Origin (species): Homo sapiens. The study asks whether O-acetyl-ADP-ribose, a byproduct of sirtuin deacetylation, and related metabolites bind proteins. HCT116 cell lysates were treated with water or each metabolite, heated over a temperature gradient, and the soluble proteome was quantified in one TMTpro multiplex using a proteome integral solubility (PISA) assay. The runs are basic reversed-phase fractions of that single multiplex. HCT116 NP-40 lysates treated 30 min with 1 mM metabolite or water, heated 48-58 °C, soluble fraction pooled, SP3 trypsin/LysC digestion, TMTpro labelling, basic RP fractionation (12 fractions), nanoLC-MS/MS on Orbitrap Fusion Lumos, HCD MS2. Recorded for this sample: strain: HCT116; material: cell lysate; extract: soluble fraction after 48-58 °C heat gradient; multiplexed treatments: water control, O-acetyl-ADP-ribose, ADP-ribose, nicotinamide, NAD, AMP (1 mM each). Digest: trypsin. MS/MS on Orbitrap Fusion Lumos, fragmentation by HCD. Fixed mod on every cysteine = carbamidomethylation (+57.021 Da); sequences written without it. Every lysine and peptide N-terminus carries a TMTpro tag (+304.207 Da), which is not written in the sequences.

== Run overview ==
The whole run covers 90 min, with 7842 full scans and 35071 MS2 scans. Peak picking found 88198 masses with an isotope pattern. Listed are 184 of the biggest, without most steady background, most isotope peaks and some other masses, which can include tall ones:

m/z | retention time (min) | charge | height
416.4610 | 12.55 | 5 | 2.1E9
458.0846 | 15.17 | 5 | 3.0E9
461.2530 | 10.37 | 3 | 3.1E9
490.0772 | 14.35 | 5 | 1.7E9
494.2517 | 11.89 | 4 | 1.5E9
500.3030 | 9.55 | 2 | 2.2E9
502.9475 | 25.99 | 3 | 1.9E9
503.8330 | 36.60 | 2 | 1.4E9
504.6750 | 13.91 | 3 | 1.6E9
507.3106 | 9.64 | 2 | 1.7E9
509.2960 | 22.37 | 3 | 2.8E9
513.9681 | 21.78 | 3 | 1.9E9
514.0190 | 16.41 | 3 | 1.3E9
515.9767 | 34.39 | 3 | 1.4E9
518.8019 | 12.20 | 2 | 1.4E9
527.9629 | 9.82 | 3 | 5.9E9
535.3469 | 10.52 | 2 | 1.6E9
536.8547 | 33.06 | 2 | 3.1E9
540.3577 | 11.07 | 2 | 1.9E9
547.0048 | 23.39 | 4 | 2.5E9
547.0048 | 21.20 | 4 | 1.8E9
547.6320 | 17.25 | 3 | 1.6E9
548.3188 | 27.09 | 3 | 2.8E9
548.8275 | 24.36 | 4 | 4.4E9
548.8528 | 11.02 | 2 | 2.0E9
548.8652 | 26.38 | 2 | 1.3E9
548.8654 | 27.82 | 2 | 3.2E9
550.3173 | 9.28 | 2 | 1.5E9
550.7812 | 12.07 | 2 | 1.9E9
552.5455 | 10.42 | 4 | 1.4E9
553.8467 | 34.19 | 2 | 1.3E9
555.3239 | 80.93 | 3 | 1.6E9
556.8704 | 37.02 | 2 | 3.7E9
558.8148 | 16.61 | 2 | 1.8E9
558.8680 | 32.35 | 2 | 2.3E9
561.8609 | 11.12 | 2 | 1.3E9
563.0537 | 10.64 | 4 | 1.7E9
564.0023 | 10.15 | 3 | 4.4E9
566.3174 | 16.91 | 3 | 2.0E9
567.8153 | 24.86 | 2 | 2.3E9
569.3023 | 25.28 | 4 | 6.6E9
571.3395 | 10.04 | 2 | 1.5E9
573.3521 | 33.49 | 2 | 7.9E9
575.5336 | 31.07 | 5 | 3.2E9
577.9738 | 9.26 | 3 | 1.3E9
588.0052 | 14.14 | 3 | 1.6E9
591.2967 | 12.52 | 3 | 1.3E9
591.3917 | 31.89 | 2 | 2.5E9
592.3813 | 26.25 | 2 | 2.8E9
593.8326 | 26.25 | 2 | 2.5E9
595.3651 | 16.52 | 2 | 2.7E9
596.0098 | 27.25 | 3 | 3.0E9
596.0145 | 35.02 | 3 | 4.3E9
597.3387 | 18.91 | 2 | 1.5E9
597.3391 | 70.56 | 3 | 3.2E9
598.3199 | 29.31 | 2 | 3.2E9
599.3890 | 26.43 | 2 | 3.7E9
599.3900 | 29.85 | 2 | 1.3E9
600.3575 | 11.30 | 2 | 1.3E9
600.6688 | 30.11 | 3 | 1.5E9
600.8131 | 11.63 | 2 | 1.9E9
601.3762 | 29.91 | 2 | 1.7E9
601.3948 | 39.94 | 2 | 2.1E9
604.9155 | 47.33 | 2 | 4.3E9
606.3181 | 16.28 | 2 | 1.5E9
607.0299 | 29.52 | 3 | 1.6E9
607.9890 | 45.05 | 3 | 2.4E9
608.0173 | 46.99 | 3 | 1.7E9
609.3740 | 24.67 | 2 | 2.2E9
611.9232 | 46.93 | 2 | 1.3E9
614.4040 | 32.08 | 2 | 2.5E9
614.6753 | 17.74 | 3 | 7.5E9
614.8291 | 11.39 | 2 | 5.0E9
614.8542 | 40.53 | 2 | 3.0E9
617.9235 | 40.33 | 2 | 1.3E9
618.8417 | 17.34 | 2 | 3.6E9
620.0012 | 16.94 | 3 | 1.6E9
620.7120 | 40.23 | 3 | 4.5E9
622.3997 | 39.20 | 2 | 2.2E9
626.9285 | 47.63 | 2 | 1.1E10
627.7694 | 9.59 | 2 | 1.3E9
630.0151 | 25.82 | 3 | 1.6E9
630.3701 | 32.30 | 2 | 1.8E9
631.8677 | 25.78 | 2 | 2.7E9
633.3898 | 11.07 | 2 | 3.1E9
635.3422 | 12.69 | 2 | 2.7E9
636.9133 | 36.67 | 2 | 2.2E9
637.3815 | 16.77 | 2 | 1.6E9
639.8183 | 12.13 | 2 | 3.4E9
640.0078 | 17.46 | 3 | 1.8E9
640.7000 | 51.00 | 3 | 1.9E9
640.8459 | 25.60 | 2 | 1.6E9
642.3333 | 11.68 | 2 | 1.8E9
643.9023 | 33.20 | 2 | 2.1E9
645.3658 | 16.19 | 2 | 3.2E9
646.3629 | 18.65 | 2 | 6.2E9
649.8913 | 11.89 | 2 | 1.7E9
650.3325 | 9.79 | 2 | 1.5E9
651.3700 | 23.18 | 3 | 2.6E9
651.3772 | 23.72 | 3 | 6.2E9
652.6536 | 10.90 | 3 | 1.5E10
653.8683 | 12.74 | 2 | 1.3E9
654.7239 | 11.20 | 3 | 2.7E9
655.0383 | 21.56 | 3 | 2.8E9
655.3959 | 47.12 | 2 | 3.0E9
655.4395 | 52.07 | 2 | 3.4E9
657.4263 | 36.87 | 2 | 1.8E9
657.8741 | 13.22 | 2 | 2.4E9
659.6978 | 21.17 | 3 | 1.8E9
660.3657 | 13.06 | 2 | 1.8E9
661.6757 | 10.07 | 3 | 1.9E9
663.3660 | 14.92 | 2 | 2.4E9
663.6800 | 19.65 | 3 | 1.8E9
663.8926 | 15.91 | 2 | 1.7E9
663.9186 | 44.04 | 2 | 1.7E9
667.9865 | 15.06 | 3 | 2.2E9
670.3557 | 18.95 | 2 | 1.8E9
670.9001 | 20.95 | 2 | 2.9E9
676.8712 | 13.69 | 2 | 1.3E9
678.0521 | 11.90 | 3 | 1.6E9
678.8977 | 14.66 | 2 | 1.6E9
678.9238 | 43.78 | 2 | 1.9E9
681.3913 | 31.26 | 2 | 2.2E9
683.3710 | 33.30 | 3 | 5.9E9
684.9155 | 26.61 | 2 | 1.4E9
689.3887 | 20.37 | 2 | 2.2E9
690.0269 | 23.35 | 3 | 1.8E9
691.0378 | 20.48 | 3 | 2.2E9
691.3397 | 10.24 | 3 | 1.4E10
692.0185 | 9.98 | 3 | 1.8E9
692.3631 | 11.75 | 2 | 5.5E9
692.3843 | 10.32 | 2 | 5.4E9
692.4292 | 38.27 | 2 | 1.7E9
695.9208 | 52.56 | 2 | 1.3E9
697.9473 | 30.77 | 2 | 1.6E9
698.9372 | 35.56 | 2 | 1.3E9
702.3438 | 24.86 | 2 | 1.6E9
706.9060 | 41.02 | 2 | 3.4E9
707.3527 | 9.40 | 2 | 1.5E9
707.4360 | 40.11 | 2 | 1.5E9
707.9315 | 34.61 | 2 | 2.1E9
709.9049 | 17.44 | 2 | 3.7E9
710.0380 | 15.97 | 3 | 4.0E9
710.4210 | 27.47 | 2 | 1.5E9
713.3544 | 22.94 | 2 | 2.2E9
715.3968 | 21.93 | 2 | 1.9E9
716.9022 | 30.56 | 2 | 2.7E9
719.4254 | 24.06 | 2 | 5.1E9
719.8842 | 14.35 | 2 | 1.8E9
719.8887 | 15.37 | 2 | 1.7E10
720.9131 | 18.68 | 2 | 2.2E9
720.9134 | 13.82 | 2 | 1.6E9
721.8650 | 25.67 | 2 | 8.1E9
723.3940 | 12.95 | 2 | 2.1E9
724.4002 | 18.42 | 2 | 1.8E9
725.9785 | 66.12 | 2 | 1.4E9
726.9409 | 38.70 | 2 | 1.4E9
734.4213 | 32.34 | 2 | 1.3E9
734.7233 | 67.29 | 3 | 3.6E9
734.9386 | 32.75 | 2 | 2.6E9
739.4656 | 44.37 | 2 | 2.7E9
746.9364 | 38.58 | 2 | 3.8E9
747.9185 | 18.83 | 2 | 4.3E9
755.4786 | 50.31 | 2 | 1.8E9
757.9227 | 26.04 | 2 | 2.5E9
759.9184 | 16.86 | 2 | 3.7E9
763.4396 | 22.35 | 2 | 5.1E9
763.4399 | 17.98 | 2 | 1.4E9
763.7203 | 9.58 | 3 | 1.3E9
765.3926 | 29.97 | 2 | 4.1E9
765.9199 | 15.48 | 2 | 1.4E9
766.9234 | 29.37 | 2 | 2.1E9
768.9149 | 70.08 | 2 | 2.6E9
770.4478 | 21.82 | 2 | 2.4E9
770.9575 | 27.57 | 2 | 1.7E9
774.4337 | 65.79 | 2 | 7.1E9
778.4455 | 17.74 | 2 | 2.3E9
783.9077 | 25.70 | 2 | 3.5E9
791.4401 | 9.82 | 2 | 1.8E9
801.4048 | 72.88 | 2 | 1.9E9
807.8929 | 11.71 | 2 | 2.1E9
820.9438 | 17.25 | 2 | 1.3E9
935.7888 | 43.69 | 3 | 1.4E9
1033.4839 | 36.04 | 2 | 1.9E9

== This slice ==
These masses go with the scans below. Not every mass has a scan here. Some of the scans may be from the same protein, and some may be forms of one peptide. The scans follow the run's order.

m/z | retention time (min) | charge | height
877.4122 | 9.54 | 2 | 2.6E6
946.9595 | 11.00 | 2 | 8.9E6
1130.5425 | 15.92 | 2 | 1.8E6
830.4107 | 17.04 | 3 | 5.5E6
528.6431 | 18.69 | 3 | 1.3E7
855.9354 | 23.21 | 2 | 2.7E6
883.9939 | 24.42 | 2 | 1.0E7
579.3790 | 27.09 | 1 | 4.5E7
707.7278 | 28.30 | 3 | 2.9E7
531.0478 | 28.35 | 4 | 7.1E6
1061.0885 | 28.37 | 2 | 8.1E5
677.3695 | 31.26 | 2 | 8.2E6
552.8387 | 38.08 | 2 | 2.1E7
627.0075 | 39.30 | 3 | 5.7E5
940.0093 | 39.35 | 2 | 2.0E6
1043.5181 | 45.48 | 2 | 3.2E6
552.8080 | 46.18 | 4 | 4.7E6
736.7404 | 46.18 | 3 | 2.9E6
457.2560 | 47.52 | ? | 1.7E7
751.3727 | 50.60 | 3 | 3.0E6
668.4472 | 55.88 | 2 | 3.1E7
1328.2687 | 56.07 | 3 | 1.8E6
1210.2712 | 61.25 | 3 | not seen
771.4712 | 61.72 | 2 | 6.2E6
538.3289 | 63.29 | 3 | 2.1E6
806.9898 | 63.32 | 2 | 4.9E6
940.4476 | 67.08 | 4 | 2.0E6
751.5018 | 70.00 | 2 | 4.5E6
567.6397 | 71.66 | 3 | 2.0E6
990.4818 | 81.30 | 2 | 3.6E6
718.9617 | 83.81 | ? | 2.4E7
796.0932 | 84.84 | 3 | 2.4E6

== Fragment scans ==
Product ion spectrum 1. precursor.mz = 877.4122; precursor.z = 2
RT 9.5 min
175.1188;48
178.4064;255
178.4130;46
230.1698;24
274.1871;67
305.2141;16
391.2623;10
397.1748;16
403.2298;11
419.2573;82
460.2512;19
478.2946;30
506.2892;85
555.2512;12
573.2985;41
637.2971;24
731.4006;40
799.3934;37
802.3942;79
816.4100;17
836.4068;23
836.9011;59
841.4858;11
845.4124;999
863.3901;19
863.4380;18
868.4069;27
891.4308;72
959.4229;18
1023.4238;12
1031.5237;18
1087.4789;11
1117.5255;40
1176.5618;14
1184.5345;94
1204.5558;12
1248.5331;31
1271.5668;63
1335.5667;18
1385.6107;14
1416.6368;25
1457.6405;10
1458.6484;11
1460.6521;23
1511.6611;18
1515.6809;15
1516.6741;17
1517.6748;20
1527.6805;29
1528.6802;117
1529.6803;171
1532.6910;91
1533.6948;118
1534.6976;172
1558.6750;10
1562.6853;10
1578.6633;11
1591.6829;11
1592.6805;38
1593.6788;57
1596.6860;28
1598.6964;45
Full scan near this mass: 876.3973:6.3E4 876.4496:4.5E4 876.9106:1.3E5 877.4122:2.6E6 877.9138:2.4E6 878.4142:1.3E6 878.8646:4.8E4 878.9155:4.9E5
Top candidate: NSPQCPESM[+15.9949]EVR
Posterior probability: 0.99
From: Lipopolysaccharide-responsive and beige-like anchor protein (LRBA, P50851)
Identified fragments: 845.4124 is precursor-CH4SO²⁺; 1184.5345 is y10-CH4SO; 506.2892 is b2; 419.2573 is b1; 891.4308 is b5; 274.1871 is y2; 1271.5668 is y11-CH4SO; 175.1188 is y1; 573.2985 is y5-CH4SO; 731.4006 is b4; 1117.5255 is b7; 799.3934 is y7-CH4SO; 1248.5331 is y10; 478.2946 is a2; 868.4069 is precursor-H2O²⁺; 1416.6368 is b10-CH4SO; 637.2971 is y5; 863.3901 is y7; 959.4229 is y8-CH4SO; 863.4380 is a5; 1335.5667 is y11; 305.2141 is tag ion; 1176.5618 is a8; 1023.4238 is y8; 1204.5558 is b8; 1087.4789 is y9-CH4SO; 403.2298 is y3; 1562.6853 is b11-NH3; 391.2623 is a1

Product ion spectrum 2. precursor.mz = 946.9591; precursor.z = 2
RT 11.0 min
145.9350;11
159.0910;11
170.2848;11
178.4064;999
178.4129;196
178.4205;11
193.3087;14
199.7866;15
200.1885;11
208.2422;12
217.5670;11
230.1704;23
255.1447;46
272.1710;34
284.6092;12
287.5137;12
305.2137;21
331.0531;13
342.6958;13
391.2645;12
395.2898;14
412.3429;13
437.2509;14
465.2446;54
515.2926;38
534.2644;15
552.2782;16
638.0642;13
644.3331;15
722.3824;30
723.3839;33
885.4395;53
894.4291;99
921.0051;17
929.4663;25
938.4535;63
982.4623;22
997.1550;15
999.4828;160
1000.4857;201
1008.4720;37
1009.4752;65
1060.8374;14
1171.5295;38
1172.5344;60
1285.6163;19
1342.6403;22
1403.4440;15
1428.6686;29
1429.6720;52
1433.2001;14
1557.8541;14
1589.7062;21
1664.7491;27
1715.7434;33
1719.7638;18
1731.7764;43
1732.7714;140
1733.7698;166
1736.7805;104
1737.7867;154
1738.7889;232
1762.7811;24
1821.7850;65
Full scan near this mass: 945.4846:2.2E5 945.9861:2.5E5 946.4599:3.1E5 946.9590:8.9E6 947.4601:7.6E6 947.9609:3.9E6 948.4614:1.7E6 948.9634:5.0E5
Top candidate: CSGIGDNPGSETAAPR
Posterior probability: 0.99
From: Lipopolysaccharide-responsive and beige-like anchor protein (LRBA, P50851)
Identified fragments: 1000.4857 is y10 M+1; 999.4828 is y10; 894.4291 is b6; 465.2446 is b1; 885.4395 is y9; 255.1447 is y2-NH3; 1171.5295 is y12; 515.2926 is y5; 1008.4720 is b7; 272.1710 is y2; 722.3824 is b4; 1428.6686 is y15; 982.4623 is y10-NH3; 305.2137 is tag ion; 552.2782 is b2; 644.3331 is y6; 534.2644 is b2-H2O; 437.2509 is a1

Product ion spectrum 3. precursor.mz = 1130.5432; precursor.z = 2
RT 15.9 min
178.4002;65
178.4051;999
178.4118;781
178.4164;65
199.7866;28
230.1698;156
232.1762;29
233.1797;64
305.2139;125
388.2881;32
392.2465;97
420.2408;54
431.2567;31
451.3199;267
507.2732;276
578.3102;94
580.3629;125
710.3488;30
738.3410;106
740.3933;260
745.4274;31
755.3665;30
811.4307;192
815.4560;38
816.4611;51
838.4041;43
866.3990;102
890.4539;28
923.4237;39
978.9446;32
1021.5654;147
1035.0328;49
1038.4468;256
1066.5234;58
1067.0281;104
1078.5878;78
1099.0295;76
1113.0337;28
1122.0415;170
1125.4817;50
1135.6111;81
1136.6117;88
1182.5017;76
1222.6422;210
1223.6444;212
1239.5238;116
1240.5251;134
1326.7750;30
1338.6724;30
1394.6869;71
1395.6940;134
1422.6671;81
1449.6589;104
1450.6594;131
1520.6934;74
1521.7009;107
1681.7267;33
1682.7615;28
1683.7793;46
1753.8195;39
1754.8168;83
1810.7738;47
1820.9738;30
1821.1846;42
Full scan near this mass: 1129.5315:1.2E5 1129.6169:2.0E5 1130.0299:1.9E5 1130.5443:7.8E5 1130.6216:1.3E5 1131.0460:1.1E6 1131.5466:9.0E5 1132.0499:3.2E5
Top candidate: SDACQGDSGGPLACEK
Posterior probability: 0.99
From: Hepatocyte growth factor activator serine protease (HGFAC, Q04756)
Identified fragments: 507.2732 is b2; 451.3199 is y1; 740.3933 is y3; 1038.4468 is b7; 1223.6444 is y9 M+1; 1222.6422 is y9; 811.4307 is y4; 1122.0415 is precursor-NH3²⁺; 1021.5654 is y6; 1240.5251 is b10 M+1; 1450.6594 is b12 M+1; 305.2139 is tag ion; 580.3629 is y2; 1239.5238 is b10; 1521.7009 is b13 M+1; 738.3410 is b4; 1449.6589 is b12; 866.3990 is b5; 392.2465 is b1; 578.3102 is b3; 1136.6117 is y8 M+1; 1135.6111 is y8; 1078.5878 is y7; 1182.5017 is b9; 1520.6934 is b13; 1394.6869 is y11; 1125.4817 is b8; 838.4041 is a5; 1753.8195 is y14; 923.4237 is b6; 710.3488 is a4

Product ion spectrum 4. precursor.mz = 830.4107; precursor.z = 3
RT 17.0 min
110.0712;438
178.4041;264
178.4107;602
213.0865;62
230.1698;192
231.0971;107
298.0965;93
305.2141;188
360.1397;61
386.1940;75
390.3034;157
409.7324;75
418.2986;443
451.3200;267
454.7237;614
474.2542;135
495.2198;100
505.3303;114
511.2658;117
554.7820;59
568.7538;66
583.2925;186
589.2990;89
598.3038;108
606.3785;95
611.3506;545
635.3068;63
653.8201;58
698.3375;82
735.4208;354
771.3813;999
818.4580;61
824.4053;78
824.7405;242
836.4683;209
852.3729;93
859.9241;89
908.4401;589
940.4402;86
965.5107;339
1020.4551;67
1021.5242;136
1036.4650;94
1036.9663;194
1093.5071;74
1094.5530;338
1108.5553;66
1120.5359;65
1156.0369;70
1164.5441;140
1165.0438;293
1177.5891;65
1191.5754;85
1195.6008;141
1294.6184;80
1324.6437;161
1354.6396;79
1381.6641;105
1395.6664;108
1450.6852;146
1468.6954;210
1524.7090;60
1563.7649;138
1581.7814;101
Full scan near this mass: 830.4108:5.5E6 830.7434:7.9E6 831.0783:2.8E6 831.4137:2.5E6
Top candidate: ISTETEETEGSLHCCK
Posterior probability: 0.99
From: Ubiquitin carboxyl-terminal hydrolase 15 (USP15, Q9Y4E8)
Identified fragments: 771.3813 is y3; 454.7237 is y4²⁺; 908.4401 is y4; 611.3506 is y2; 418.2986 is b1; 110.0712 is Imm-H; 735.4208 is b4; 965.5107 is b6; 1094.5530 is b7; 451.3200 is y1; 824.7405 is precursor-NH3³⁺; 1468.6954 is b11; 836.4683 is b5; 1036.9663 is y15²⁺ M+1; 305.2141 is tag ion; 583.2925 is y7²⁺; 1324.6437 is b9; 390.3034 is a1; 1450.6852 is b11-H2O; 1195.6008 is b8; 1563.7649 is b12-H2O; 1021.5242 is y5; 511.2658 is y5²⁺; 505.3303 is b2; 1395.6664 is y9; 231.0971 is internal TE; 1381.6641 is b10; 1581.7814 is b12; 606.3785 is b3; 1036.4650 is y15²⁺; 298.0965 is internal HC; 859.9241 is b13²⁺; 698.3375 is y9²⁺; 1294.6184 is y8; 824.4053 is precursor-H2O³⁺; 386.1940 is y3²⁺; 1108.5553 is y6; 1177.5891 is b8-H2O; 213.0865 is internal TE-H2O; 360.1397 is internal ETE; 818.4580 is b5-H2O; 1524.7090 is y10; 554.7820 is y6²⁺

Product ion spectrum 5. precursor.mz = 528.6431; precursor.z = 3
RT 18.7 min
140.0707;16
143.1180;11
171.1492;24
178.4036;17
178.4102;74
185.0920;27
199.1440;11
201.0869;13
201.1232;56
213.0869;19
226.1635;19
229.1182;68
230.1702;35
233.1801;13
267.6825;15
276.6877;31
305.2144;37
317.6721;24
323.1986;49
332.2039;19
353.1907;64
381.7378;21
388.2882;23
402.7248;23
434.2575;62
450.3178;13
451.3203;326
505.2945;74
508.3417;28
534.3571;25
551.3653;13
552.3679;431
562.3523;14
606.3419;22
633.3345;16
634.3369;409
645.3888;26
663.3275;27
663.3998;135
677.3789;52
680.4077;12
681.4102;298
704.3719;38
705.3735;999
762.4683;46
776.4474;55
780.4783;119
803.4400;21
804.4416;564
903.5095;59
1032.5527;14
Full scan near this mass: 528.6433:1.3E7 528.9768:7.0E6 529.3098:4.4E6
Top candidate: EAEAVVETK
Posterior probability: 0.99
From: Peptidyl-glycine alpha-amidating monooxygenase (PAM, P19021)
Identified fragments: 705.3735 is b4; 804.4416 is b5; 552.3679 is y2; 634.3369 is b3; 451.3203 is y1; 681.4102 is y3; 663.3998 is y3-H2O; 780.4783 is y4; 505.2945 is b2; 229.1182 is internal VE; 434.2575 is b1; 903.5095 is b6; 201.1232 is internal VE-CO; 776.4474 is a5; 677.3789 is a4; 762.4683 is y4-H2O; 305.2144 is tag ion; 276.6877 is y2²⁺; 534.3571 is y2-H2O; 171.1492 is internal VV-CO; 606.3419 is a3; 381.7378 is y4-H2O²⁺; 226.1635 is y1²⁺; 332.2039 is y3-H2O²⁺; 267.6825 is y2-H2O²⁺; 1032.5527 is b7; 201.0869 is internal AE; 199.1440 is internal VV

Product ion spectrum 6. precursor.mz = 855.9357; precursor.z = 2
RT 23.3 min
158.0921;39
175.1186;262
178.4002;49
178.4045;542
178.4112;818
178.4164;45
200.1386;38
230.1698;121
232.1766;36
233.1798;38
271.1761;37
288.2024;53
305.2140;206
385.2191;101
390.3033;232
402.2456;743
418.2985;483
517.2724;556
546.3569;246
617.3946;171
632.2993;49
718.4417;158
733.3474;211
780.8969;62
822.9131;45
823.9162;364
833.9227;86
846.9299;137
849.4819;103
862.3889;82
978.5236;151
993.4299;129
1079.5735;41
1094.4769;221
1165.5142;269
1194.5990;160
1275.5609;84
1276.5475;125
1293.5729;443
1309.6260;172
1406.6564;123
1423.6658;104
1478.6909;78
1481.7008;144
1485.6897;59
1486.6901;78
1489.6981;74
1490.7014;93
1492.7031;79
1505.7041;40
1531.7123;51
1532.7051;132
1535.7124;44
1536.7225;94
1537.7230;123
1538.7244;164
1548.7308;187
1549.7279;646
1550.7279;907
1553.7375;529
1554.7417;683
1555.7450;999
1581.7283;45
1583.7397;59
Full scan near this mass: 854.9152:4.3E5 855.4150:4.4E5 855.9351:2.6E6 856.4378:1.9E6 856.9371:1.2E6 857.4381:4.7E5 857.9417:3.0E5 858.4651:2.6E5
Top candidate: LQATMETDDNIR
Posterior probability: 0.99
From: Lipopolysaccharide-responsive and beige-like anchor protein (LRBA, P50851)
Identified fragments: 402.2456 is y3; 517.2724 is y4; 418.2985 is b1; 1293.5729 is y11; 1165.5142 is y10; 175.1186 is y1; 546.3569 is b2; 390.3033 is a1; 1094.4769 is y9; 733.3474 is y6; 305.2140 is tag ion; 1309.6260 is b9; 617.3946 is b3; 1194.5990 is b8; 718.4417 is b4; 978.5236 is b6; 846.9299 is precursor-H2O²⁺; 993.4299 is y8; 1276.5475 is y11-NH3; 1423.6658 is b10; 849.4819 is b5; 385.2191 is y3-NH3; 1275.5609 is y11-H2O; 862.3889 is y7; 288.2024 is y2; 632.2993 is y5; 1079.5735 is b7; 158.0921 is y1-NH3; 271.1761 is y2-NH3

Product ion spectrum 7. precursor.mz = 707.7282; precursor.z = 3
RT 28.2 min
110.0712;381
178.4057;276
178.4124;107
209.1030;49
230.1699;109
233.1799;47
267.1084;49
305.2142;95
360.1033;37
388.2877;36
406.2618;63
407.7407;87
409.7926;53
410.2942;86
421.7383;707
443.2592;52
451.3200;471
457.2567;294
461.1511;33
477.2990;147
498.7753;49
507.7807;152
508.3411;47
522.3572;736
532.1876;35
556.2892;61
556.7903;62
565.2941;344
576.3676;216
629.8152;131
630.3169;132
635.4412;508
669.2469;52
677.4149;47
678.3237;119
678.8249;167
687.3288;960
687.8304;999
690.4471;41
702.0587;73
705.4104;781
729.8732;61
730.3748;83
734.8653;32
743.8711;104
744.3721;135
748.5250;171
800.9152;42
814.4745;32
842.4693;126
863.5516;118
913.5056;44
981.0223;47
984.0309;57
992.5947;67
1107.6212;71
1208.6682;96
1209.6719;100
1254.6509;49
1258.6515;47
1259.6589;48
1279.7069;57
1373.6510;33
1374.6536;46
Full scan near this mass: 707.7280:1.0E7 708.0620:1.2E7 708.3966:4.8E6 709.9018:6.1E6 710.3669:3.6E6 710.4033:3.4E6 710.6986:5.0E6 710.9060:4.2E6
Top candidate: TAVEHATDEDILAK
Posterior probability: 0.99
From: a variant or close relative of Lipopolysaccharide-responsive and beige-like anchor protein (LRBA, P50851)
Identified fragments: 687.8304 is b10²⁺ M+1; 687.3288 is b10²⁺; 705.4104 is b4; 522.3572 is y2; 421.7383 is b5²⁺; 635.4412 is y3; 451.3200 is y1; 110.0712 is Imm-H; 565.2941 is b8²⁺; 457.2567 is b6²⁺; 576.3676 is b3; 748.5250 is y4; 678.8249 is b10-H2O²⁺ M+1; 507.7807 is b7²⁺; 477.2990 is b2; 744.3721 is b11²⁺ M+1; 630.3169 is b9²⁺ M+1; 629.8152 is b9²⁺; 842.4693 is b5; 678.3237 is b10-H2O²⁺; 863.5516 is y5; 743.8711 is b11²⁺; 1209.6719 is y8 M+1; 1208.6682 is y8; 305.2142 is tag ion; 702.0587 is precursor-NH3³⁺; 1107.6212 is y7; 992.5947 is y6; 406.2618 is b1; 556.7903 is b8-H2O²⁺ M+1; 556.2892 is b8-H2O²⁺; 1279.7069 is y9; 498.7753 is b7-H2O²⁺; 209.1030 is internal HA; 267.1084 is internal EH; 677.4149 is a4; 1374.6536 is b10 M+1; 913.5056 is b6; 360.1033 is internal DED; 1373.6510 is b10; 461.1511 is internal TDED; 814.4745 is a5; 734.8653 is b11-H2O²⁺

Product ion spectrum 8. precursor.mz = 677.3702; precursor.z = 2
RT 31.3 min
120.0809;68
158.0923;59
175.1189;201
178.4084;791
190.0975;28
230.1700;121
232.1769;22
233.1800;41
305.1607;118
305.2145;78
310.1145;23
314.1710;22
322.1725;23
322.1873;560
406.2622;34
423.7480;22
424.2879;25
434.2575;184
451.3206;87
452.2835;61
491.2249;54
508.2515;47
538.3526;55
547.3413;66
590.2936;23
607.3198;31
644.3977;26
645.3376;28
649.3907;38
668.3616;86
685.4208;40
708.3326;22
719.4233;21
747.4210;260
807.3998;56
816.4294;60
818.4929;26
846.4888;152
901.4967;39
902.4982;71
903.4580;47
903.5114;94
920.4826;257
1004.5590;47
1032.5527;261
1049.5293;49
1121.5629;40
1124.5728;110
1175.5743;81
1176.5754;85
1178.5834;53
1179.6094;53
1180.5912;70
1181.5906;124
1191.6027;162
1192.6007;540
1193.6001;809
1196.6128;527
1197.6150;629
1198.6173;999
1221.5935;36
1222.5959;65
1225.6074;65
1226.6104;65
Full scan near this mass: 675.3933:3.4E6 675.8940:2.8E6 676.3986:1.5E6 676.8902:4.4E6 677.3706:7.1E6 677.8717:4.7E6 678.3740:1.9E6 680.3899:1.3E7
Top candidate: ELEAVGEFR
Posterior probability: 0.99
From: Synaptojanin-2 (SYNJ2, O15056)
Identified fragments: 322.1873 is y2; 1032.5527 is b7; 747.4210 is b4; 920.4826 is y8; 175.1189 is y1; 434.2575 is b1; 846.4888 is b5; 305.1607 is y2-NH3; 903.5114 is b6; 668.3616 is precursor-H2O²⁺; 305.2145 is tag ion; 120.0809 is Imm-F; 547.3413 is b2; 158.0923 is y1-NH3; 807.3998 is y7; 491.2249 is y4-NH3; 1004.5590 is a7; 903.4580 is y8-NH3; 508.2515 is y4; 406.2622 is a1; 607.3198 is y5; 818.4929 is a5; 590.2936 is y5-NH3; 314.1710 is internal LEA; 719.4233 is a4

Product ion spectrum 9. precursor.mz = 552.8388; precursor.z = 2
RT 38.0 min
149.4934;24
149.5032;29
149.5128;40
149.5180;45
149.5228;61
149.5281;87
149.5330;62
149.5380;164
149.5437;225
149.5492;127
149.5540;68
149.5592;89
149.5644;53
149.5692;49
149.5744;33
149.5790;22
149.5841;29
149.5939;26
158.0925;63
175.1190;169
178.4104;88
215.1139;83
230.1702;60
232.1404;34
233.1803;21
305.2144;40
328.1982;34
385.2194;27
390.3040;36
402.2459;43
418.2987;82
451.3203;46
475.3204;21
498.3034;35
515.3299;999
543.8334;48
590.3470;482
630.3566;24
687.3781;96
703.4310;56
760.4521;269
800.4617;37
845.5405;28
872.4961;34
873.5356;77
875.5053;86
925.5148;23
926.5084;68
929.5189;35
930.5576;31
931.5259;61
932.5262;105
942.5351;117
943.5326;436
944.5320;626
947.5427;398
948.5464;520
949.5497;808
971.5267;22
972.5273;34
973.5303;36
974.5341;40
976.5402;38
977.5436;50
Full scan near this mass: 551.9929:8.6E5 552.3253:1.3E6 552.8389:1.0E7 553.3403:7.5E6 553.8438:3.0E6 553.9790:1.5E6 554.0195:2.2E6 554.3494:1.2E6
Top candidate: LGDLGLGR
Posterior probability: 0.99
From: Serine/threonine-protein kinase Nek6 (NEK6, Q9HC98) (or a close relative)
Identified fragments: 515.3299 is y5; 590.3470 is b3; 760.4521 is b5; 175.1190 is y1; 687.3781 is y7; 215.1139 is y2-NH3; 418.2987 is b1; 873.5356 is b6; 158.0925 is y1-NH3; 703.4310 is b4; 543.8334 is precursor-H2O²⁺; 402.2459 is y4; 305.2144 is tag ion; 390.3040 is a1; 498.3034 is y5-NH3; 232.1404 is y2; 328.1982 is y3-NH3; 930.5576 is b7; 845.5405 is a6; 385.2194 is y4-NH3; 630.3566 is y6; 475.3204 is b2

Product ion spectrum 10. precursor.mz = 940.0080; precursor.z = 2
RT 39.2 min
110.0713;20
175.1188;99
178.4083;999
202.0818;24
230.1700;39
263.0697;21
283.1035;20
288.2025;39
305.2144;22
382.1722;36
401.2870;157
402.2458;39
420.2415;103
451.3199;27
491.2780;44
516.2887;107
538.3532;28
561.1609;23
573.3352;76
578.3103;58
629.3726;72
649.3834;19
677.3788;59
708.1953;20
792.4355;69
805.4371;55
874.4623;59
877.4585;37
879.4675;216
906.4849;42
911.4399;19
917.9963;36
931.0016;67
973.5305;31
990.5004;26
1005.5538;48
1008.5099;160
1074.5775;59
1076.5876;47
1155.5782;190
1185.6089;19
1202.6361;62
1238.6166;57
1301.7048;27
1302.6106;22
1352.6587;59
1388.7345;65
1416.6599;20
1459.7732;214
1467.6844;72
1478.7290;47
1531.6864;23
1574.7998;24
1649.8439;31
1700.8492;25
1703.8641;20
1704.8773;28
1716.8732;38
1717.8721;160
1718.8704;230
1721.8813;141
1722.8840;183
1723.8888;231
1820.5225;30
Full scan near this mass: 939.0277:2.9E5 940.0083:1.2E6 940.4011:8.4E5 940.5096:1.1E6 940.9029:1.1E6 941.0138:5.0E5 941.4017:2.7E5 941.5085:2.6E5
Top candidate: DASVQTVATEGDLLR
Posterior probability: 0.99
From: CDK5 regulatory subunit-associated protein 2 (CDK5RAP2, Q96SN8)
Identified fragments: 1459.7732 is y14; 401.2870 is y3; 420.2415 is b1; 175.1188 is y1; 573.3352 is y5; 931.0016 is precursor-H2O²⁺; 1388.7345 is y13; 1202.6361 is y11; 677.3788 is b4; 874.4623 is y8; 1074.5775 is y10; 578.3103 is b3; 805.4371 is b5; 1005.5538 is b7; 1478.7290 is b12; 1076.5876 is b8; 491.2780 is b2; 906.4849 is b6; 288.2025 is y2; 973.5305 is y9; 1301.7048 is y12; 305.2144 is tag ion; 1185.6089 is y11-NH3; 649.3834 is a4

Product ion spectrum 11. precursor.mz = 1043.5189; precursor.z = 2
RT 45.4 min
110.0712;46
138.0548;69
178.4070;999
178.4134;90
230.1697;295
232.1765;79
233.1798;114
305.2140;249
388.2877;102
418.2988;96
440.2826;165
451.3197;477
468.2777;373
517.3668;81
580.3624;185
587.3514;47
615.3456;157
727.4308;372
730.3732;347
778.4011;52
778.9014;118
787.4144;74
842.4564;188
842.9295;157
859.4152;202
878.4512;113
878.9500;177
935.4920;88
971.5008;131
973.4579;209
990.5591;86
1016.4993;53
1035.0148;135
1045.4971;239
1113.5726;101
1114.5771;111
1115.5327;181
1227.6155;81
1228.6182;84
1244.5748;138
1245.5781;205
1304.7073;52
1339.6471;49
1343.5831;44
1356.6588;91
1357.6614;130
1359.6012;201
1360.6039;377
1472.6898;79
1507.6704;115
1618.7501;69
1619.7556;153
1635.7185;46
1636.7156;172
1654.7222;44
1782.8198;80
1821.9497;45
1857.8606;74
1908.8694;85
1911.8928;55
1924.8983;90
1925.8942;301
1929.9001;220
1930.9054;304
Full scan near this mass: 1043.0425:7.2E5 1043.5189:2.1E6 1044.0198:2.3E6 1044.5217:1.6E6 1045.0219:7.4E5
Top candidate: YFDENAAEDFEK
Posterior probability: 0.99
From: Ubiquitin carboxyl-terminal hydrolase 15 (USP15, Q9Y4E8)
Identified fragments: 451.3197 is y1; 468.2777 is b1; 727.4308 is y3; 730.3732 is b3; 305.2140 is tag ion; 973.4579 is b5; 1245.5781 is b8 M+1; 859.4152 is b4; 1359.6012 is b9; 842.4564 is y4; 580.3624 is y2; 1115.5327 is b7; 440.2826 is a1; 615.3456 is b2; 1244.5748 is b8; 971.5008 is y5; 1357.6614 is y9 M+1; 1114.5771 is y7 M+1; 1113.5726 is y7; 1356.6588 is y9; 1228.6182 is y8 M+1; 1227.6155 is y8; 1618.7501 is y11; 587.3514 is a2; 1635.7185 is b11

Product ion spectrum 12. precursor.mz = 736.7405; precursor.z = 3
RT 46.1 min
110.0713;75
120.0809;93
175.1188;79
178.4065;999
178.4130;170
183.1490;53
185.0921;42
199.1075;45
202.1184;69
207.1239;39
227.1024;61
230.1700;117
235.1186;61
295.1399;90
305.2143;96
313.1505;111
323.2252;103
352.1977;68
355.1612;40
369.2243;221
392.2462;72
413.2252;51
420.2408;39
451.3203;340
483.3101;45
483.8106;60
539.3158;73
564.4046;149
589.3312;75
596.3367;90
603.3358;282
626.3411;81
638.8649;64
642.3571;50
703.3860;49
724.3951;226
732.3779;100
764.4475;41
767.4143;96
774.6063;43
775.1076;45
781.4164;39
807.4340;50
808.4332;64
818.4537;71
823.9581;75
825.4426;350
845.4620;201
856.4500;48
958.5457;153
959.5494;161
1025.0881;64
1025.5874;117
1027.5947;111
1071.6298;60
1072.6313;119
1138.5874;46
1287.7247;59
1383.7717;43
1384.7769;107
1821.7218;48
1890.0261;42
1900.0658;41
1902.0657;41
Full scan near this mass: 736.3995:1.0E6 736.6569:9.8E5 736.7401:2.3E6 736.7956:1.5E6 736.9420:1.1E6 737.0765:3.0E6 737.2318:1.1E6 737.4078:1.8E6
Top candidate: SFGQTPSQLLIEPHPPR
Posterior probability: 0.99
From: Lipopolysaccharide-responsive and beige-like anchor protein (LRBA, P50851)
Identified fragments: 825.4426 is b5; 603.3358 is y5; 724.3951 is b4; 369.2243 is y3; 845.4620 is y7; 959.5494 is y8 M+1; 958.5457 is y8; 313.1505 is internal PSQ; 732.3779 is y6; 305.2143 is tag ion; 120.0809 is Imm-F; 596.3367 is b3; 295.1399 is internal PSQ-H2O; 175.1188 is y1; 110.0713 is Imm-H; 539.3158 is b2; 392.2462 is b1; 352.1977 is y3-NH3; 1071.6298 is y9; 807.4340 is b5-H2O; 1383.7717 is y12

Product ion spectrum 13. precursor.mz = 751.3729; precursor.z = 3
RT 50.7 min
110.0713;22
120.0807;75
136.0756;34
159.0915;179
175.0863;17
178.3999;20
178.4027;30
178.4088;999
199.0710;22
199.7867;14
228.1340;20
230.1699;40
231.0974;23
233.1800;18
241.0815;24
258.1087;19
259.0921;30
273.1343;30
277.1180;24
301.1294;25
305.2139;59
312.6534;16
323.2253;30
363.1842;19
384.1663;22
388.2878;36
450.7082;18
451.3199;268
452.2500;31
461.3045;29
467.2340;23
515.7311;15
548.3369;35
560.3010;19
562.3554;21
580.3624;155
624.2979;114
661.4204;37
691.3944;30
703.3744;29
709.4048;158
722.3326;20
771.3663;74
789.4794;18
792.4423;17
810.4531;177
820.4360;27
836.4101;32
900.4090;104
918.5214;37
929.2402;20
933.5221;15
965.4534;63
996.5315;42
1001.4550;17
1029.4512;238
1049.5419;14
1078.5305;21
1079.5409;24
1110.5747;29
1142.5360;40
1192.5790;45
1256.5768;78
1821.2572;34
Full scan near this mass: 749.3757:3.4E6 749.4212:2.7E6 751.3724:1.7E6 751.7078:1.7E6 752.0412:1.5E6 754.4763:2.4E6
Top candidate: M[+15.9949]GDFEEINWTEEK
Posterior probability: 0.99
From: GON-4-like protein (GON4L, Q3T8J9)
Identified fragments: 451.3199 is y1; 1029.4512 is b6; 159.0915 is Imm-W; 810.4531 is y4; 709.4048 is y3; 580.3624 is y2; 624.2979 is b3; 900.4090 is b5; 1256.5768 is b8; 120.0807 is Imm-F; 771.3663 is b4; 965.4534 is b6-CH4SO; 305.2139 is tag ion; 1192.5790 is b8-CH4SO; 996.5315 is y5; 1142.5360 is b7; 836.4101 is b5-CH4SO; 452.2500 is b1; 259.0921 is internal EE; 691.3944 is y3-H2O; 273.1343 is internal NW-CO; 1110.5747 is y6; 301.1294 is internal NW; 1079.5409 is b7-CH4SO M+1; 277.1180 is internal FE; 241.0815 is internal EE-H2O; 231.0974 is internal TE; 1078.5305 is b7-CH4SO; 562.3554 is y2-H2O; 228.1340 is internal IN; 560.3010 is b3-CH4SO; 1001.4550 is a6; 792.4423 is y4-H2O

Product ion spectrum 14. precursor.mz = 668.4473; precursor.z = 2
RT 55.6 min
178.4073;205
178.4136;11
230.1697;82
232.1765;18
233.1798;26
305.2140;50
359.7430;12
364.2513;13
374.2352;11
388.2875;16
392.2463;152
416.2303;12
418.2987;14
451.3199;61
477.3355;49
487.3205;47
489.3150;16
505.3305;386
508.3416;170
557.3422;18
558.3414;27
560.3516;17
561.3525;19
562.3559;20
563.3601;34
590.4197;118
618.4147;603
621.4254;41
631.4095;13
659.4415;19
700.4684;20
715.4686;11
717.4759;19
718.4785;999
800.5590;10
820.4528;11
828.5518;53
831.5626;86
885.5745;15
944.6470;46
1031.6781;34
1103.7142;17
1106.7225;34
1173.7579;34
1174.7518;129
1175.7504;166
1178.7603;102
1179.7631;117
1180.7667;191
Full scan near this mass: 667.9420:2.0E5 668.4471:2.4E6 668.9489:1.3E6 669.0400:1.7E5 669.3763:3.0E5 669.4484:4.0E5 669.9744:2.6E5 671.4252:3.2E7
Top candidate: SLIPLGK
Posterior probability: 0.95
From: Lipopolysaccharide-responsive and beige-like anchor protein (LRBA, P50851) (or a close relative)
Identified fragments: 718.4785 is y4; 618.4147 is b3; 505.3305 is b2; 508.3416 is y2; 392.2463 is b1; 590.4197 is a3; 831.5626 is y5; 451.3199 is y1; 828.5518 is b5; 305.2140 is tag ion; 477.3355 is a2; 487.3205 is b2-H2O; 944.6470 is y6; 621.4254 is y3; 700.4684 is y4-H2O; 659.4415 is precursor-H2O²⁺; 885.5745 is b6; 364.2513 is a1; 359.7430 is y4²⁺; 715.4686 is b4; 800.5590 is a5

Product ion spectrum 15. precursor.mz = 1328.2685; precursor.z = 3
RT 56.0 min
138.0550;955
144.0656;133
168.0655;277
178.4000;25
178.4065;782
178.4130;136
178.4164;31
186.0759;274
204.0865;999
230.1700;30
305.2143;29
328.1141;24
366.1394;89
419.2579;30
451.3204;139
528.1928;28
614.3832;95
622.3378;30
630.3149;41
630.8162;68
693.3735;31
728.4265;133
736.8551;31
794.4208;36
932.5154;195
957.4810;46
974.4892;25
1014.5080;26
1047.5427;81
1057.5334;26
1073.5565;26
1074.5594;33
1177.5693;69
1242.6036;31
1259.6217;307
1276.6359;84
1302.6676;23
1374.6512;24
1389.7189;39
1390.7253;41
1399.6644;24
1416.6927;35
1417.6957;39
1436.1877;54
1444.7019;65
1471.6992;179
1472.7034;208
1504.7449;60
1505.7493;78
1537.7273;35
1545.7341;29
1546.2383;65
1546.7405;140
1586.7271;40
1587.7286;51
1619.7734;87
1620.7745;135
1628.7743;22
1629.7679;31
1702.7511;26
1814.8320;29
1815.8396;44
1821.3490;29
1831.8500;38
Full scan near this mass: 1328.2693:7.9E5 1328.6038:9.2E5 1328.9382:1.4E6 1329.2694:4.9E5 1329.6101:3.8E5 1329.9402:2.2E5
Top candidate: no confident match

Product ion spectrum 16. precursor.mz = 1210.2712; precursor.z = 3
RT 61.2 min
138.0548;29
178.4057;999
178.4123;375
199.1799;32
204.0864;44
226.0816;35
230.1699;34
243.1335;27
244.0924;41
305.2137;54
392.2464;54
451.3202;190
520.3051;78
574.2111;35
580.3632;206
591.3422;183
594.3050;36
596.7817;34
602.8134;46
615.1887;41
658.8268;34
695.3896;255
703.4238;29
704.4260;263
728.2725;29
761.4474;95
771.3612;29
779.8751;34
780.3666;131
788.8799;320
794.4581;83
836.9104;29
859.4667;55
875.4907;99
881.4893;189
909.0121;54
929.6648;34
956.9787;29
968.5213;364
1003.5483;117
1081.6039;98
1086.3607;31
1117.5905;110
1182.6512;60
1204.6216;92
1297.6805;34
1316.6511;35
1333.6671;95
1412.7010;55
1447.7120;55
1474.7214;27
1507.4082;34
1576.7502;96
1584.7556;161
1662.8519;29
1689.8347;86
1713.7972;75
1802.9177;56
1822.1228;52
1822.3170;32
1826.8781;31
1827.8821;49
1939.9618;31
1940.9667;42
Top candidate: SQALGNQNSENEILLEGDDDTLSSVDEK
Posterior probability: 0.99
From: Lipopolysaccharide-responsive and beige-like anchor protein (LRBA, P50851)
Identified fragments: 968.5213 is y6; 704.4260 is b4; 695.3896 is y3; 580.3632 is y2; 451.3202 is y1; 881.4893 is y5; 591.3422 is b3; 1584.7556 is y12; 1003.5483 is b7; 1117.5905 is b8; 875.4907 is b6; 1081.6039 is y7; 1576.7502 is b12; 761.4474 is b5; 1333.6671 is b10; 1204.6216 is b9; 1689.8347 is b13; 794.4581 is y4; 520.3051 is b2; 1713.7972 is y13; 1182.6512 is y8; 1802.9177 is b14; 1447.7120 is b11; 1412.7010 is y10; 392.2464 is b1; 305.2137 is tag ion; 1827.8821 is y14 M+1; 1940.9667 is y15 M+1; 244.0924 is internal EN; 226.0816 is internal EN-H2O; 1316.6511 is b10-NH3; 1297.6805 is y9; 1826.8781 is y14; 1939.9618 is y15; 243.1335 is internal EI

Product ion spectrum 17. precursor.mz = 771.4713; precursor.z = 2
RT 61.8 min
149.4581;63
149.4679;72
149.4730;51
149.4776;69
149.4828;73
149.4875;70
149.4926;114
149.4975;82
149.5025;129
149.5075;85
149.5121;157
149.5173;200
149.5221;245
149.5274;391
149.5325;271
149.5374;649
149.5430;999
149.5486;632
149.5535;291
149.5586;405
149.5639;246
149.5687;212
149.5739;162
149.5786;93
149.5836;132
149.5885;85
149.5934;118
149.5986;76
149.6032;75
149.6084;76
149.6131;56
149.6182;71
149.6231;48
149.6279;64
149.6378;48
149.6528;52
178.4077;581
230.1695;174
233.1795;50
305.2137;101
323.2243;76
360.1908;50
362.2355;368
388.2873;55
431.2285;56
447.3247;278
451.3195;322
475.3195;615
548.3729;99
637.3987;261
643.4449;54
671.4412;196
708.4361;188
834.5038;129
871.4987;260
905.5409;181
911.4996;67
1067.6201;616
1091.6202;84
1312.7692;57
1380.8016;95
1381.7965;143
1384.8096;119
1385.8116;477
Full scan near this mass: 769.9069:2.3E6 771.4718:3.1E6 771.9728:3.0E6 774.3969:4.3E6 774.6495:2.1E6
Top candidate: GIPVYAWK
Posterior probability: 0.99
From: Adenosylhomocysteinase (AHCY, P23526)
Identified fragments: 1067.6201 is y6; 475.3195 is b2; 362.2355 is b1; 451.3195 is y1; 447.3247 is a2; 637.3987 is y2; 871.4987 is y4; 671.4412 is b4; 708.4361 is y3; 905.5409 is b6; 834.5038 is b5; 305.2137 is tag ion; 1091.6202 is b7; 431.2285 is internal PVYA; 643.4449 is a4; 360.1908 is internal PVY

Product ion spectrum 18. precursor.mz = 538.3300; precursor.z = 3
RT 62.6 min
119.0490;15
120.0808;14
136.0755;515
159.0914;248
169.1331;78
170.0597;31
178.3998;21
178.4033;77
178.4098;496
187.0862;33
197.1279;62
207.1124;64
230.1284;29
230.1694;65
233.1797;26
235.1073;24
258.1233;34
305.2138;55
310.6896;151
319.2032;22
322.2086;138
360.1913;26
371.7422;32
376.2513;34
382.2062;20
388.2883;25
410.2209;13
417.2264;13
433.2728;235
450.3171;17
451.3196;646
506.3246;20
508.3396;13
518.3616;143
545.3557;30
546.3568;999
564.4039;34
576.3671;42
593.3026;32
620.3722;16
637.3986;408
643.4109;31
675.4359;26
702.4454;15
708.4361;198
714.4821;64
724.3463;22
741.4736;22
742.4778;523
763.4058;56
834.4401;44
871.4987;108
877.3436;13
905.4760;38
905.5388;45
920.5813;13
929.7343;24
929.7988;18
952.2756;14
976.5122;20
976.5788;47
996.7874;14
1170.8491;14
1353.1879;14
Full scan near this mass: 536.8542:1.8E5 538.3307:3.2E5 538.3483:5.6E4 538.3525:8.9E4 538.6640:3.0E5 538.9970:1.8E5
Against scan 17, the neutral mass is about 71.04 Da heavier. Recurring here: scan 17's y1, y2, y3 and y4. Moved by the same mass: that scan's b1 to 433.2728 (b2 here), b2 to 546.3568 (b3 here), b4 to 742.4778 (b5 here), b5 to 905.5388 (b6 here), b6 to 976.5788 (b7 here).
Top candidate: AGIPVYAWK
Posterior probability: 0.99
From: Adenosylhomocysteinase (AHCY, P23526)
Identified fragments: 546.3568 is b3; 451.3196 is y1; 742.4778 is b5; 136.0755 is Imm-Y; 637.3986 is y2; 159.0914 is Imm-W; 433.2728 is b2; 708.4361 is y3; 310.6896 is y2-NH3²⁺; 518.3616 is a3; 871.4987 is y4; 169.1331 is internal PV-CO; 207.1124 is internal YA-CO; 714.4821 is a5; 197.1279 is internal PV; 305.2138 is tag ion; 976.5788 is b7; 905.5388 is b6; 376.2513 is b1; 258.1233 is internal AW; 643.4109 is b4; 230.1284 is internal AW-CO; 360.1913 is internal PVY; 235.1073 is internal YA; 319.2032 is y2²⁺; 620.3722 is y2-NH3

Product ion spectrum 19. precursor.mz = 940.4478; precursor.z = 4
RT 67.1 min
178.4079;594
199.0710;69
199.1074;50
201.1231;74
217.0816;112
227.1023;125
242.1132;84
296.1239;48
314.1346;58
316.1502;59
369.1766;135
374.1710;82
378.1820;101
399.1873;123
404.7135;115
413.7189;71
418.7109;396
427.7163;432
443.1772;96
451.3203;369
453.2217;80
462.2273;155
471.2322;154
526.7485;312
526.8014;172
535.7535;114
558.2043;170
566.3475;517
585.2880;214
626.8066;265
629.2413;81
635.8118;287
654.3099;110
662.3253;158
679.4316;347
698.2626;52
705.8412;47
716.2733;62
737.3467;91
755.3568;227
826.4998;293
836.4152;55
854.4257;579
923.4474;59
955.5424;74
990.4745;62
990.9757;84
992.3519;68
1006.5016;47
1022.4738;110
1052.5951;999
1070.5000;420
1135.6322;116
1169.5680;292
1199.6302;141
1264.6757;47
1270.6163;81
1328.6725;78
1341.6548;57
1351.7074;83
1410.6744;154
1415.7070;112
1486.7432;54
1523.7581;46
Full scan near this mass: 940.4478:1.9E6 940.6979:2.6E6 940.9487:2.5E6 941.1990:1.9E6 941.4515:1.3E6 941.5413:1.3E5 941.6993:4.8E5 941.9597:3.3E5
Top candidate: DSM[+15.9949]TVSEVTASISSPSEEDASEM[+15.9949]PEFLDK
Posterior probability: 0.99
From: Lipopolysaccharide-responsive and beige-like anchor protein (LRBA, P50851)
Identified fragments: 1052.5951 is y6; 854.4257 is b5; 566.3475 is y2; 1070.5000 is b7; 451.3203 is y1; 679.4316 is y3; 826.4998 is y4; 1169.5680 is b8; 755.3568 is b4; 526.8014 is y6²⁺; 558.2043 is internal PSEED; 1410.6744 is b11-H2O; 1199.6302 is y7; 227.1023 is internal PE; 1135.6322 is y7-CH4SO; 1415.7070 is y9; 217.0816 is internal SE; 1022.4738 is y15²⁺; 654.3099 is b3; 443.1772 is internal PSEE; 737.3467 is b4-H2O; 990.9757 is y15-CH4SO²⁺ M+1; 1351.7074 is y9-CH4SO; 374.1710 is internal PEF; 1270.6163 is b9; 629.2413 is internal PSEEDA; 1328.6725 is y8; 201.1231 is internal TV; 955.5424 is y5; 199.0710 is internal SE-H2O; 990.4745 is y15-CH4SO²⁺; 923.4474 is b6-H2O; 316.1502 is internal VSE; 314.1346 is internal PSE; 1341.6548 is b10; 836.4152 is b5-H2O; 1486.7432 is y10; 199.1074 is internal PE-CO; 296.1239 is internal PSE-H2O; 1264.6757 is y8-CH4SO; 1006.5016 is b7-CH4SO; 1523.7581 is b12-H2O

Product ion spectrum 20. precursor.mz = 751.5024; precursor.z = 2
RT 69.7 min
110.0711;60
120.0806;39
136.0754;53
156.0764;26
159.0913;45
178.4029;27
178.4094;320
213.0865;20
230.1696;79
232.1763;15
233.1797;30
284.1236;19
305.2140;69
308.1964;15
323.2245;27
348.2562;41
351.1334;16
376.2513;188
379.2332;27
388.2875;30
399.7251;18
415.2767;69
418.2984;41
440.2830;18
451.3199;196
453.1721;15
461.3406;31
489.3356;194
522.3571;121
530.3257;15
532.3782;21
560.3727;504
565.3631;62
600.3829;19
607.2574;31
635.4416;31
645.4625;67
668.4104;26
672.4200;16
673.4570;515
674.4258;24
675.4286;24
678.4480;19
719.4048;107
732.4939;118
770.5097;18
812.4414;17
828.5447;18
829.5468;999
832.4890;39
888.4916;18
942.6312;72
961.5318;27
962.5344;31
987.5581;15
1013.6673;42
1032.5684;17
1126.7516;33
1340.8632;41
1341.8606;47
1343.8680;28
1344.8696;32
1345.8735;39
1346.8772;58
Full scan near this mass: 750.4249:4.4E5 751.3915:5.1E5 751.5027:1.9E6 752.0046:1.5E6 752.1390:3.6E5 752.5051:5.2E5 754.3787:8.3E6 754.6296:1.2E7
Top candidate: AIALPPIAK
Posterior probability: 0.99
From: Lipopolysaccharide-responsive and beige-like anchor protein (LRBA, P50851) (or a close relative)
Identified fragments: 829.5468 is y5; 673.4570 is b4; 560.3727 is b3; 451.3199 is y1; 489.3356 is b2; 376.2513 is b1; 522.3571 is y2; 732.4939 is y4; 942.6312 is y6; 415.2767 is y5²⁺; 305.2140 is tag ion; 645.4625 is a4; 1013.6673 is y7; 348.2562 is a1; 1126.7516 is y8; 635.4416 is y3; 461.3406 is a2; 379.2332 is internal ALPP; 532.3782 is a3; 770.5097 is b5; 308.1964 is internal LPP

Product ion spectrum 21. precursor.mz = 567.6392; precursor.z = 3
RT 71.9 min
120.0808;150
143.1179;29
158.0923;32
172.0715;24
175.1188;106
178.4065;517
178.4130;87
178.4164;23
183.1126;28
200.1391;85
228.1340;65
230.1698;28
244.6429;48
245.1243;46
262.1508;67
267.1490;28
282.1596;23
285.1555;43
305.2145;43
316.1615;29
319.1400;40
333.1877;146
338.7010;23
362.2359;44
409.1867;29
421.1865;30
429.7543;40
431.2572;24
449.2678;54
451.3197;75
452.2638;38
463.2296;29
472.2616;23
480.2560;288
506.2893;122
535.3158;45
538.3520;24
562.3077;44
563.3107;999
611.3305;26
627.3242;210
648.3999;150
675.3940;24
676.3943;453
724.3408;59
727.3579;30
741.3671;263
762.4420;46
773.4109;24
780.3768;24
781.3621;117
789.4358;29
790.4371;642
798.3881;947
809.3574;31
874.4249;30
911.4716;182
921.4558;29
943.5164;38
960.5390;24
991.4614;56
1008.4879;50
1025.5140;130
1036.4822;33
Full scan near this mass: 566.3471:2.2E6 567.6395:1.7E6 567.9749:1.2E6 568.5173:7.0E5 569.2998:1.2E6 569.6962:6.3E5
Top candidate: GSGGLNLGNFFASR
Posterior probability: 0.99
From: Peptidyl-glycine alpha-amidating monooxygenase (PAM, P19021)
Identified fragments: 563.3107 is b4; 798.3881 is y7; 790.4371 is b6; 676.3943 is b5; 480.2560 is y4; 741.3671 is y6; 627.3242 is y5; 911.4716 is y8; 648.3999 is a5; 120.0808 is Imm-F; 333.1877 is y3; 1025.5140 is y9; 506.2893 is b3; 781.3621 is y7-NH3; 175.1188 is y1; 200.1391 is internal LN-CO; 262.1508 is y2; 228.1340 is internal LN; 724.3408 is y6-NH3; 449.2678 is b2; 1008.4879 is y9-NH3; 245.1243 is y2-NH3; 762.4420 is a6; 535.3158 is a4; 362.2359 is b1; 305.2145 is tag ion; 285.1555 is internal GLN; 319.1400 is internal GNF; 943.5164 is b8-NH3; 158.0923 is y1-NH3; 463.2296 is y4-NH3; 409.1867 is internal NFF; 316.1615 is y3-NH3; 960.5390 is b8; 773.4109 is b6-NH3; 172.0715 is internal GN; 431.2572 is b2-H2O; 780.3768 is y7-H2O

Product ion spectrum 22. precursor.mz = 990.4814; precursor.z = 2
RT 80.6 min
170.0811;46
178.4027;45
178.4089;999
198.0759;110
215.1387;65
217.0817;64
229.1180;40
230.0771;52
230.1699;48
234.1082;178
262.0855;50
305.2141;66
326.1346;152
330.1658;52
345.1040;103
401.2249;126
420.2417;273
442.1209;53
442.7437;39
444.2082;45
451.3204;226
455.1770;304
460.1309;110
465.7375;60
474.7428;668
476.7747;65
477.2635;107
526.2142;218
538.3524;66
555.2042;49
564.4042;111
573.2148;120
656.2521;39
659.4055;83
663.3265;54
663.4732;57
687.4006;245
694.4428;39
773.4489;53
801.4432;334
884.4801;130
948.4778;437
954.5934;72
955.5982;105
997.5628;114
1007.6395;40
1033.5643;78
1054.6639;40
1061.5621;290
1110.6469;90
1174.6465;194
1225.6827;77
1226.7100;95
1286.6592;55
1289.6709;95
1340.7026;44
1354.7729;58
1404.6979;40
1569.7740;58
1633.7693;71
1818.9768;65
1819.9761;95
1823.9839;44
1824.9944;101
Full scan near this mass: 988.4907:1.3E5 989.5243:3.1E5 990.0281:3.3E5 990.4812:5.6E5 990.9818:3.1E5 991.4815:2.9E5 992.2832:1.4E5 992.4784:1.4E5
Top candidate: DGPLNM[+15.9949]ILDDGGDLTN
Posterior probability: 0.99
From: Adenosylhomocysteinase (AHCY, P23526)
Identified fragments: 948.4778 is b6; 801.4432 is b5; 1061.5621 is b7; 420.2417 is b1; 687.4006 is b4; 1174.6465 is b8; 234.1082 is y2; 884.4801 is b6-CH4SO; 997.5628 is b7-CH4SO; 477.2635 is b2; 345.1040 is internal DDGG; 1289.6709 is b9; 1110.6469 is b8-CH4SO; 659.4055 is a4; 1033.5643 is a7; 1225.6827 is b9-CH4SO; 1633.7693 is b13; 305.2141 is tag ion; 217.0817 is y2-NH3; 1569.7740 is b13-CH4SO; 773.4489 is a5; 230.0771 is internal DGG; 330.1658 is y3-NH3; 444.2082 is y4-H2O; 1340.7026 is b10-CH4SO; 1404.6979 is b10

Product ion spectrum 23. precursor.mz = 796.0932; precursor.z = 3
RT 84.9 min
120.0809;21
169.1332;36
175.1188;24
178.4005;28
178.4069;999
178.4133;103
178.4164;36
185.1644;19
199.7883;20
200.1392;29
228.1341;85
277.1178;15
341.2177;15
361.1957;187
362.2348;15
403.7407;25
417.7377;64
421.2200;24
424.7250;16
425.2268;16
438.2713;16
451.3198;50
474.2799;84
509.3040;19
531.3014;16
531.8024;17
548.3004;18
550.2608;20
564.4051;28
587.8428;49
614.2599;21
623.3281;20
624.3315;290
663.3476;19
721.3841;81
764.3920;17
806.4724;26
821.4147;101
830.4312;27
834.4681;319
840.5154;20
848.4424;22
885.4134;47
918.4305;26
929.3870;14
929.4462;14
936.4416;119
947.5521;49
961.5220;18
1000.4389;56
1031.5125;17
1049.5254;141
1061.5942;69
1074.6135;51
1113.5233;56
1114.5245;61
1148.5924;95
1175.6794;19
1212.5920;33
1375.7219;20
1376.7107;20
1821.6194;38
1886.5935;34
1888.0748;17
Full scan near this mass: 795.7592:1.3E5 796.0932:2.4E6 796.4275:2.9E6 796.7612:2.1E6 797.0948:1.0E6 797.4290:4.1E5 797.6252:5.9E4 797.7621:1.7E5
Top candidate: GFDPLLNLVLDGTIEYM[+15.9949]R
Posterior probability: 0.99
From: U6 snRNA-associated Sm-like protein LSm7 (LSM7, Q9UK45)
Identified fragments: 834.4681 is b5; 624.3315 is b3; 1049.5254 is y9-CH4SO; 936.4416 is y8-CH4SO; 821.4147 is y7-CH4SO; 1148.5924 is y10-CH4SO; 721.3841 is b4; 1061.5942 is b7; 1114.5245 is y9 M+1; 1000.4389 is y8; 1113.5233 is y9; 947.5521 is b6; 885.4134 is y7; 1212.5920 is y10; 806.4724 is a5; 421.2200 is y3-CH4SO; 175.1188 is y1; 120.0809 is Imm-F; 614.2599 is y4; 550.2608 is y4-CH4SO; 1375.7219 is y12-CH4SO; 509.3040 is b2; 663.3476 is y11²⁺; 764.3920 is y6-CH4SO; 438.2713 is internal PLLN; 341.2177 is internal LLN; 362.2348 is b1

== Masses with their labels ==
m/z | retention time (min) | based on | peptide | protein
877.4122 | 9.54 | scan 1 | NSPQCPESM[+15.9949]EVR | LRBA
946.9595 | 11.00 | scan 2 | CSGIGDNPGSETAAPR | LRBA
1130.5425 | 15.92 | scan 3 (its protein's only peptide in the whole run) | SDACQGDSGGPLACEK | HGFAC (rests on one peptide)
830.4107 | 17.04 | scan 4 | ISTETEETEGSLHCCK | USP15
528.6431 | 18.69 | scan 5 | EAEAVVETK | PAM
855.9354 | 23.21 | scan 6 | LQATMETDDNIR | LRBA
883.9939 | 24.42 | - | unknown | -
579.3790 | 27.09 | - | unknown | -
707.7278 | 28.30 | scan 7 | TAVEHATDEDILAK | a variant or close relative of LRBA
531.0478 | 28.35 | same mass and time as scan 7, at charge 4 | TAVEHATDEDILAK | a variant or close relative of LRBA
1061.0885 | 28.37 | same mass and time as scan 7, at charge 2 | TAVEHATDEDILAK | a variant or close relative of LRBA
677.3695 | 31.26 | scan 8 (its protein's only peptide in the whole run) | ELEAVGEFR | SYNJ2 (rests on one peptide)
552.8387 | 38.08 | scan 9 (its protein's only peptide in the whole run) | LGDLGLGR | NEK6 (or a close relative) (rests on one peptide)
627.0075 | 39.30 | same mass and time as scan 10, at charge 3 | DASVQTVATEGDLLR | CDK5RAP2
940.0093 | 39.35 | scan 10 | DASVQTVATEGDLLR | CDK5RAP2
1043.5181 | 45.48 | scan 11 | YFDENAAEDFEK | USP15
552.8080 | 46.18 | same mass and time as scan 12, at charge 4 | SFGQTPSQLLIEPHPPR | LRBA
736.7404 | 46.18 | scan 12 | SFGQTPSQLLIEPHPPR | LRBA
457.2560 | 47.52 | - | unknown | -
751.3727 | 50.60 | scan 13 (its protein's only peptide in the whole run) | M[+15.9949]GDFEEINWTEEK | GON4L (rests on one peptide)
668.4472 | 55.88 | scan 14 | SLIPLGK | LRBA (or a close relative)
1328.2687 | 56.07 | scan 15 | unknown | -
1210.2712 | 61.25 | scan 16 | SQALGNQNSENEILLEGDDDTLSSVDEK | LRBA
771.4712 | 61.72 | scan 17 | GIPVYAWK | AHCY
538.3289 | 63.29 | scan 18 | AGIPVYAWK | AHCY
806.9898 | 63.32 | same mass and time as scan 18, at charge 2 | AGIPVYAWK | AHCY
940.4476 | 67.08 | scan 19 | DSM[+15.9949]TVSEVTASISSPSEEDASEM[+15.9949]PEFLDK | LRBA
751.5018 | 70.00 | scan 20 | AIALPPIAK | LRBA (or a close relative)
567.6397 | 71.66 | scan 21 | GSGGLNLGNFFASR | PAM
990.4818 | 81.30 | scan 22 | DGPLNM[+15.9949]ILDDGGDLTN | AHCY
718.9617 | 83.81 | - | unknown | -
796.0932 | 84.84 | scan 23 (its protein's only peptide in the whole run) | GFDPLLNLVLDGTIEYM[+15.9949]R | LSM7 (rests on one peptide)

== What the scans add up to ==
- Scans 1, 2, 6, 7, 12, 14, 16, 19 and 20: 9 peptides of Lipopolysaccharide-responsive and beige-like anchor protein (LRBA, P50851) or of its close relatives.
- Scans 4 and 11: 2 peptides of Ubiquitin carboxyl-terminal hydrolase 15 (USP15, Q9Y4E8). These scans cover residues 620-635 and 761-772 of its 981 residues.
- Scans 5 and 21: 2 peptides of Peptidyl-glycine alpha-amidating monooxygenase (PAM, P19021). These scans cover residues 829-837 and 917-930 of its 973 residues.
- Scans 17, 18 and 22: 3 peptides of Adenosylhomocysteinase (AHCY, P23526). These scans cover residues 95-103 and 122-137 of its 432 residues.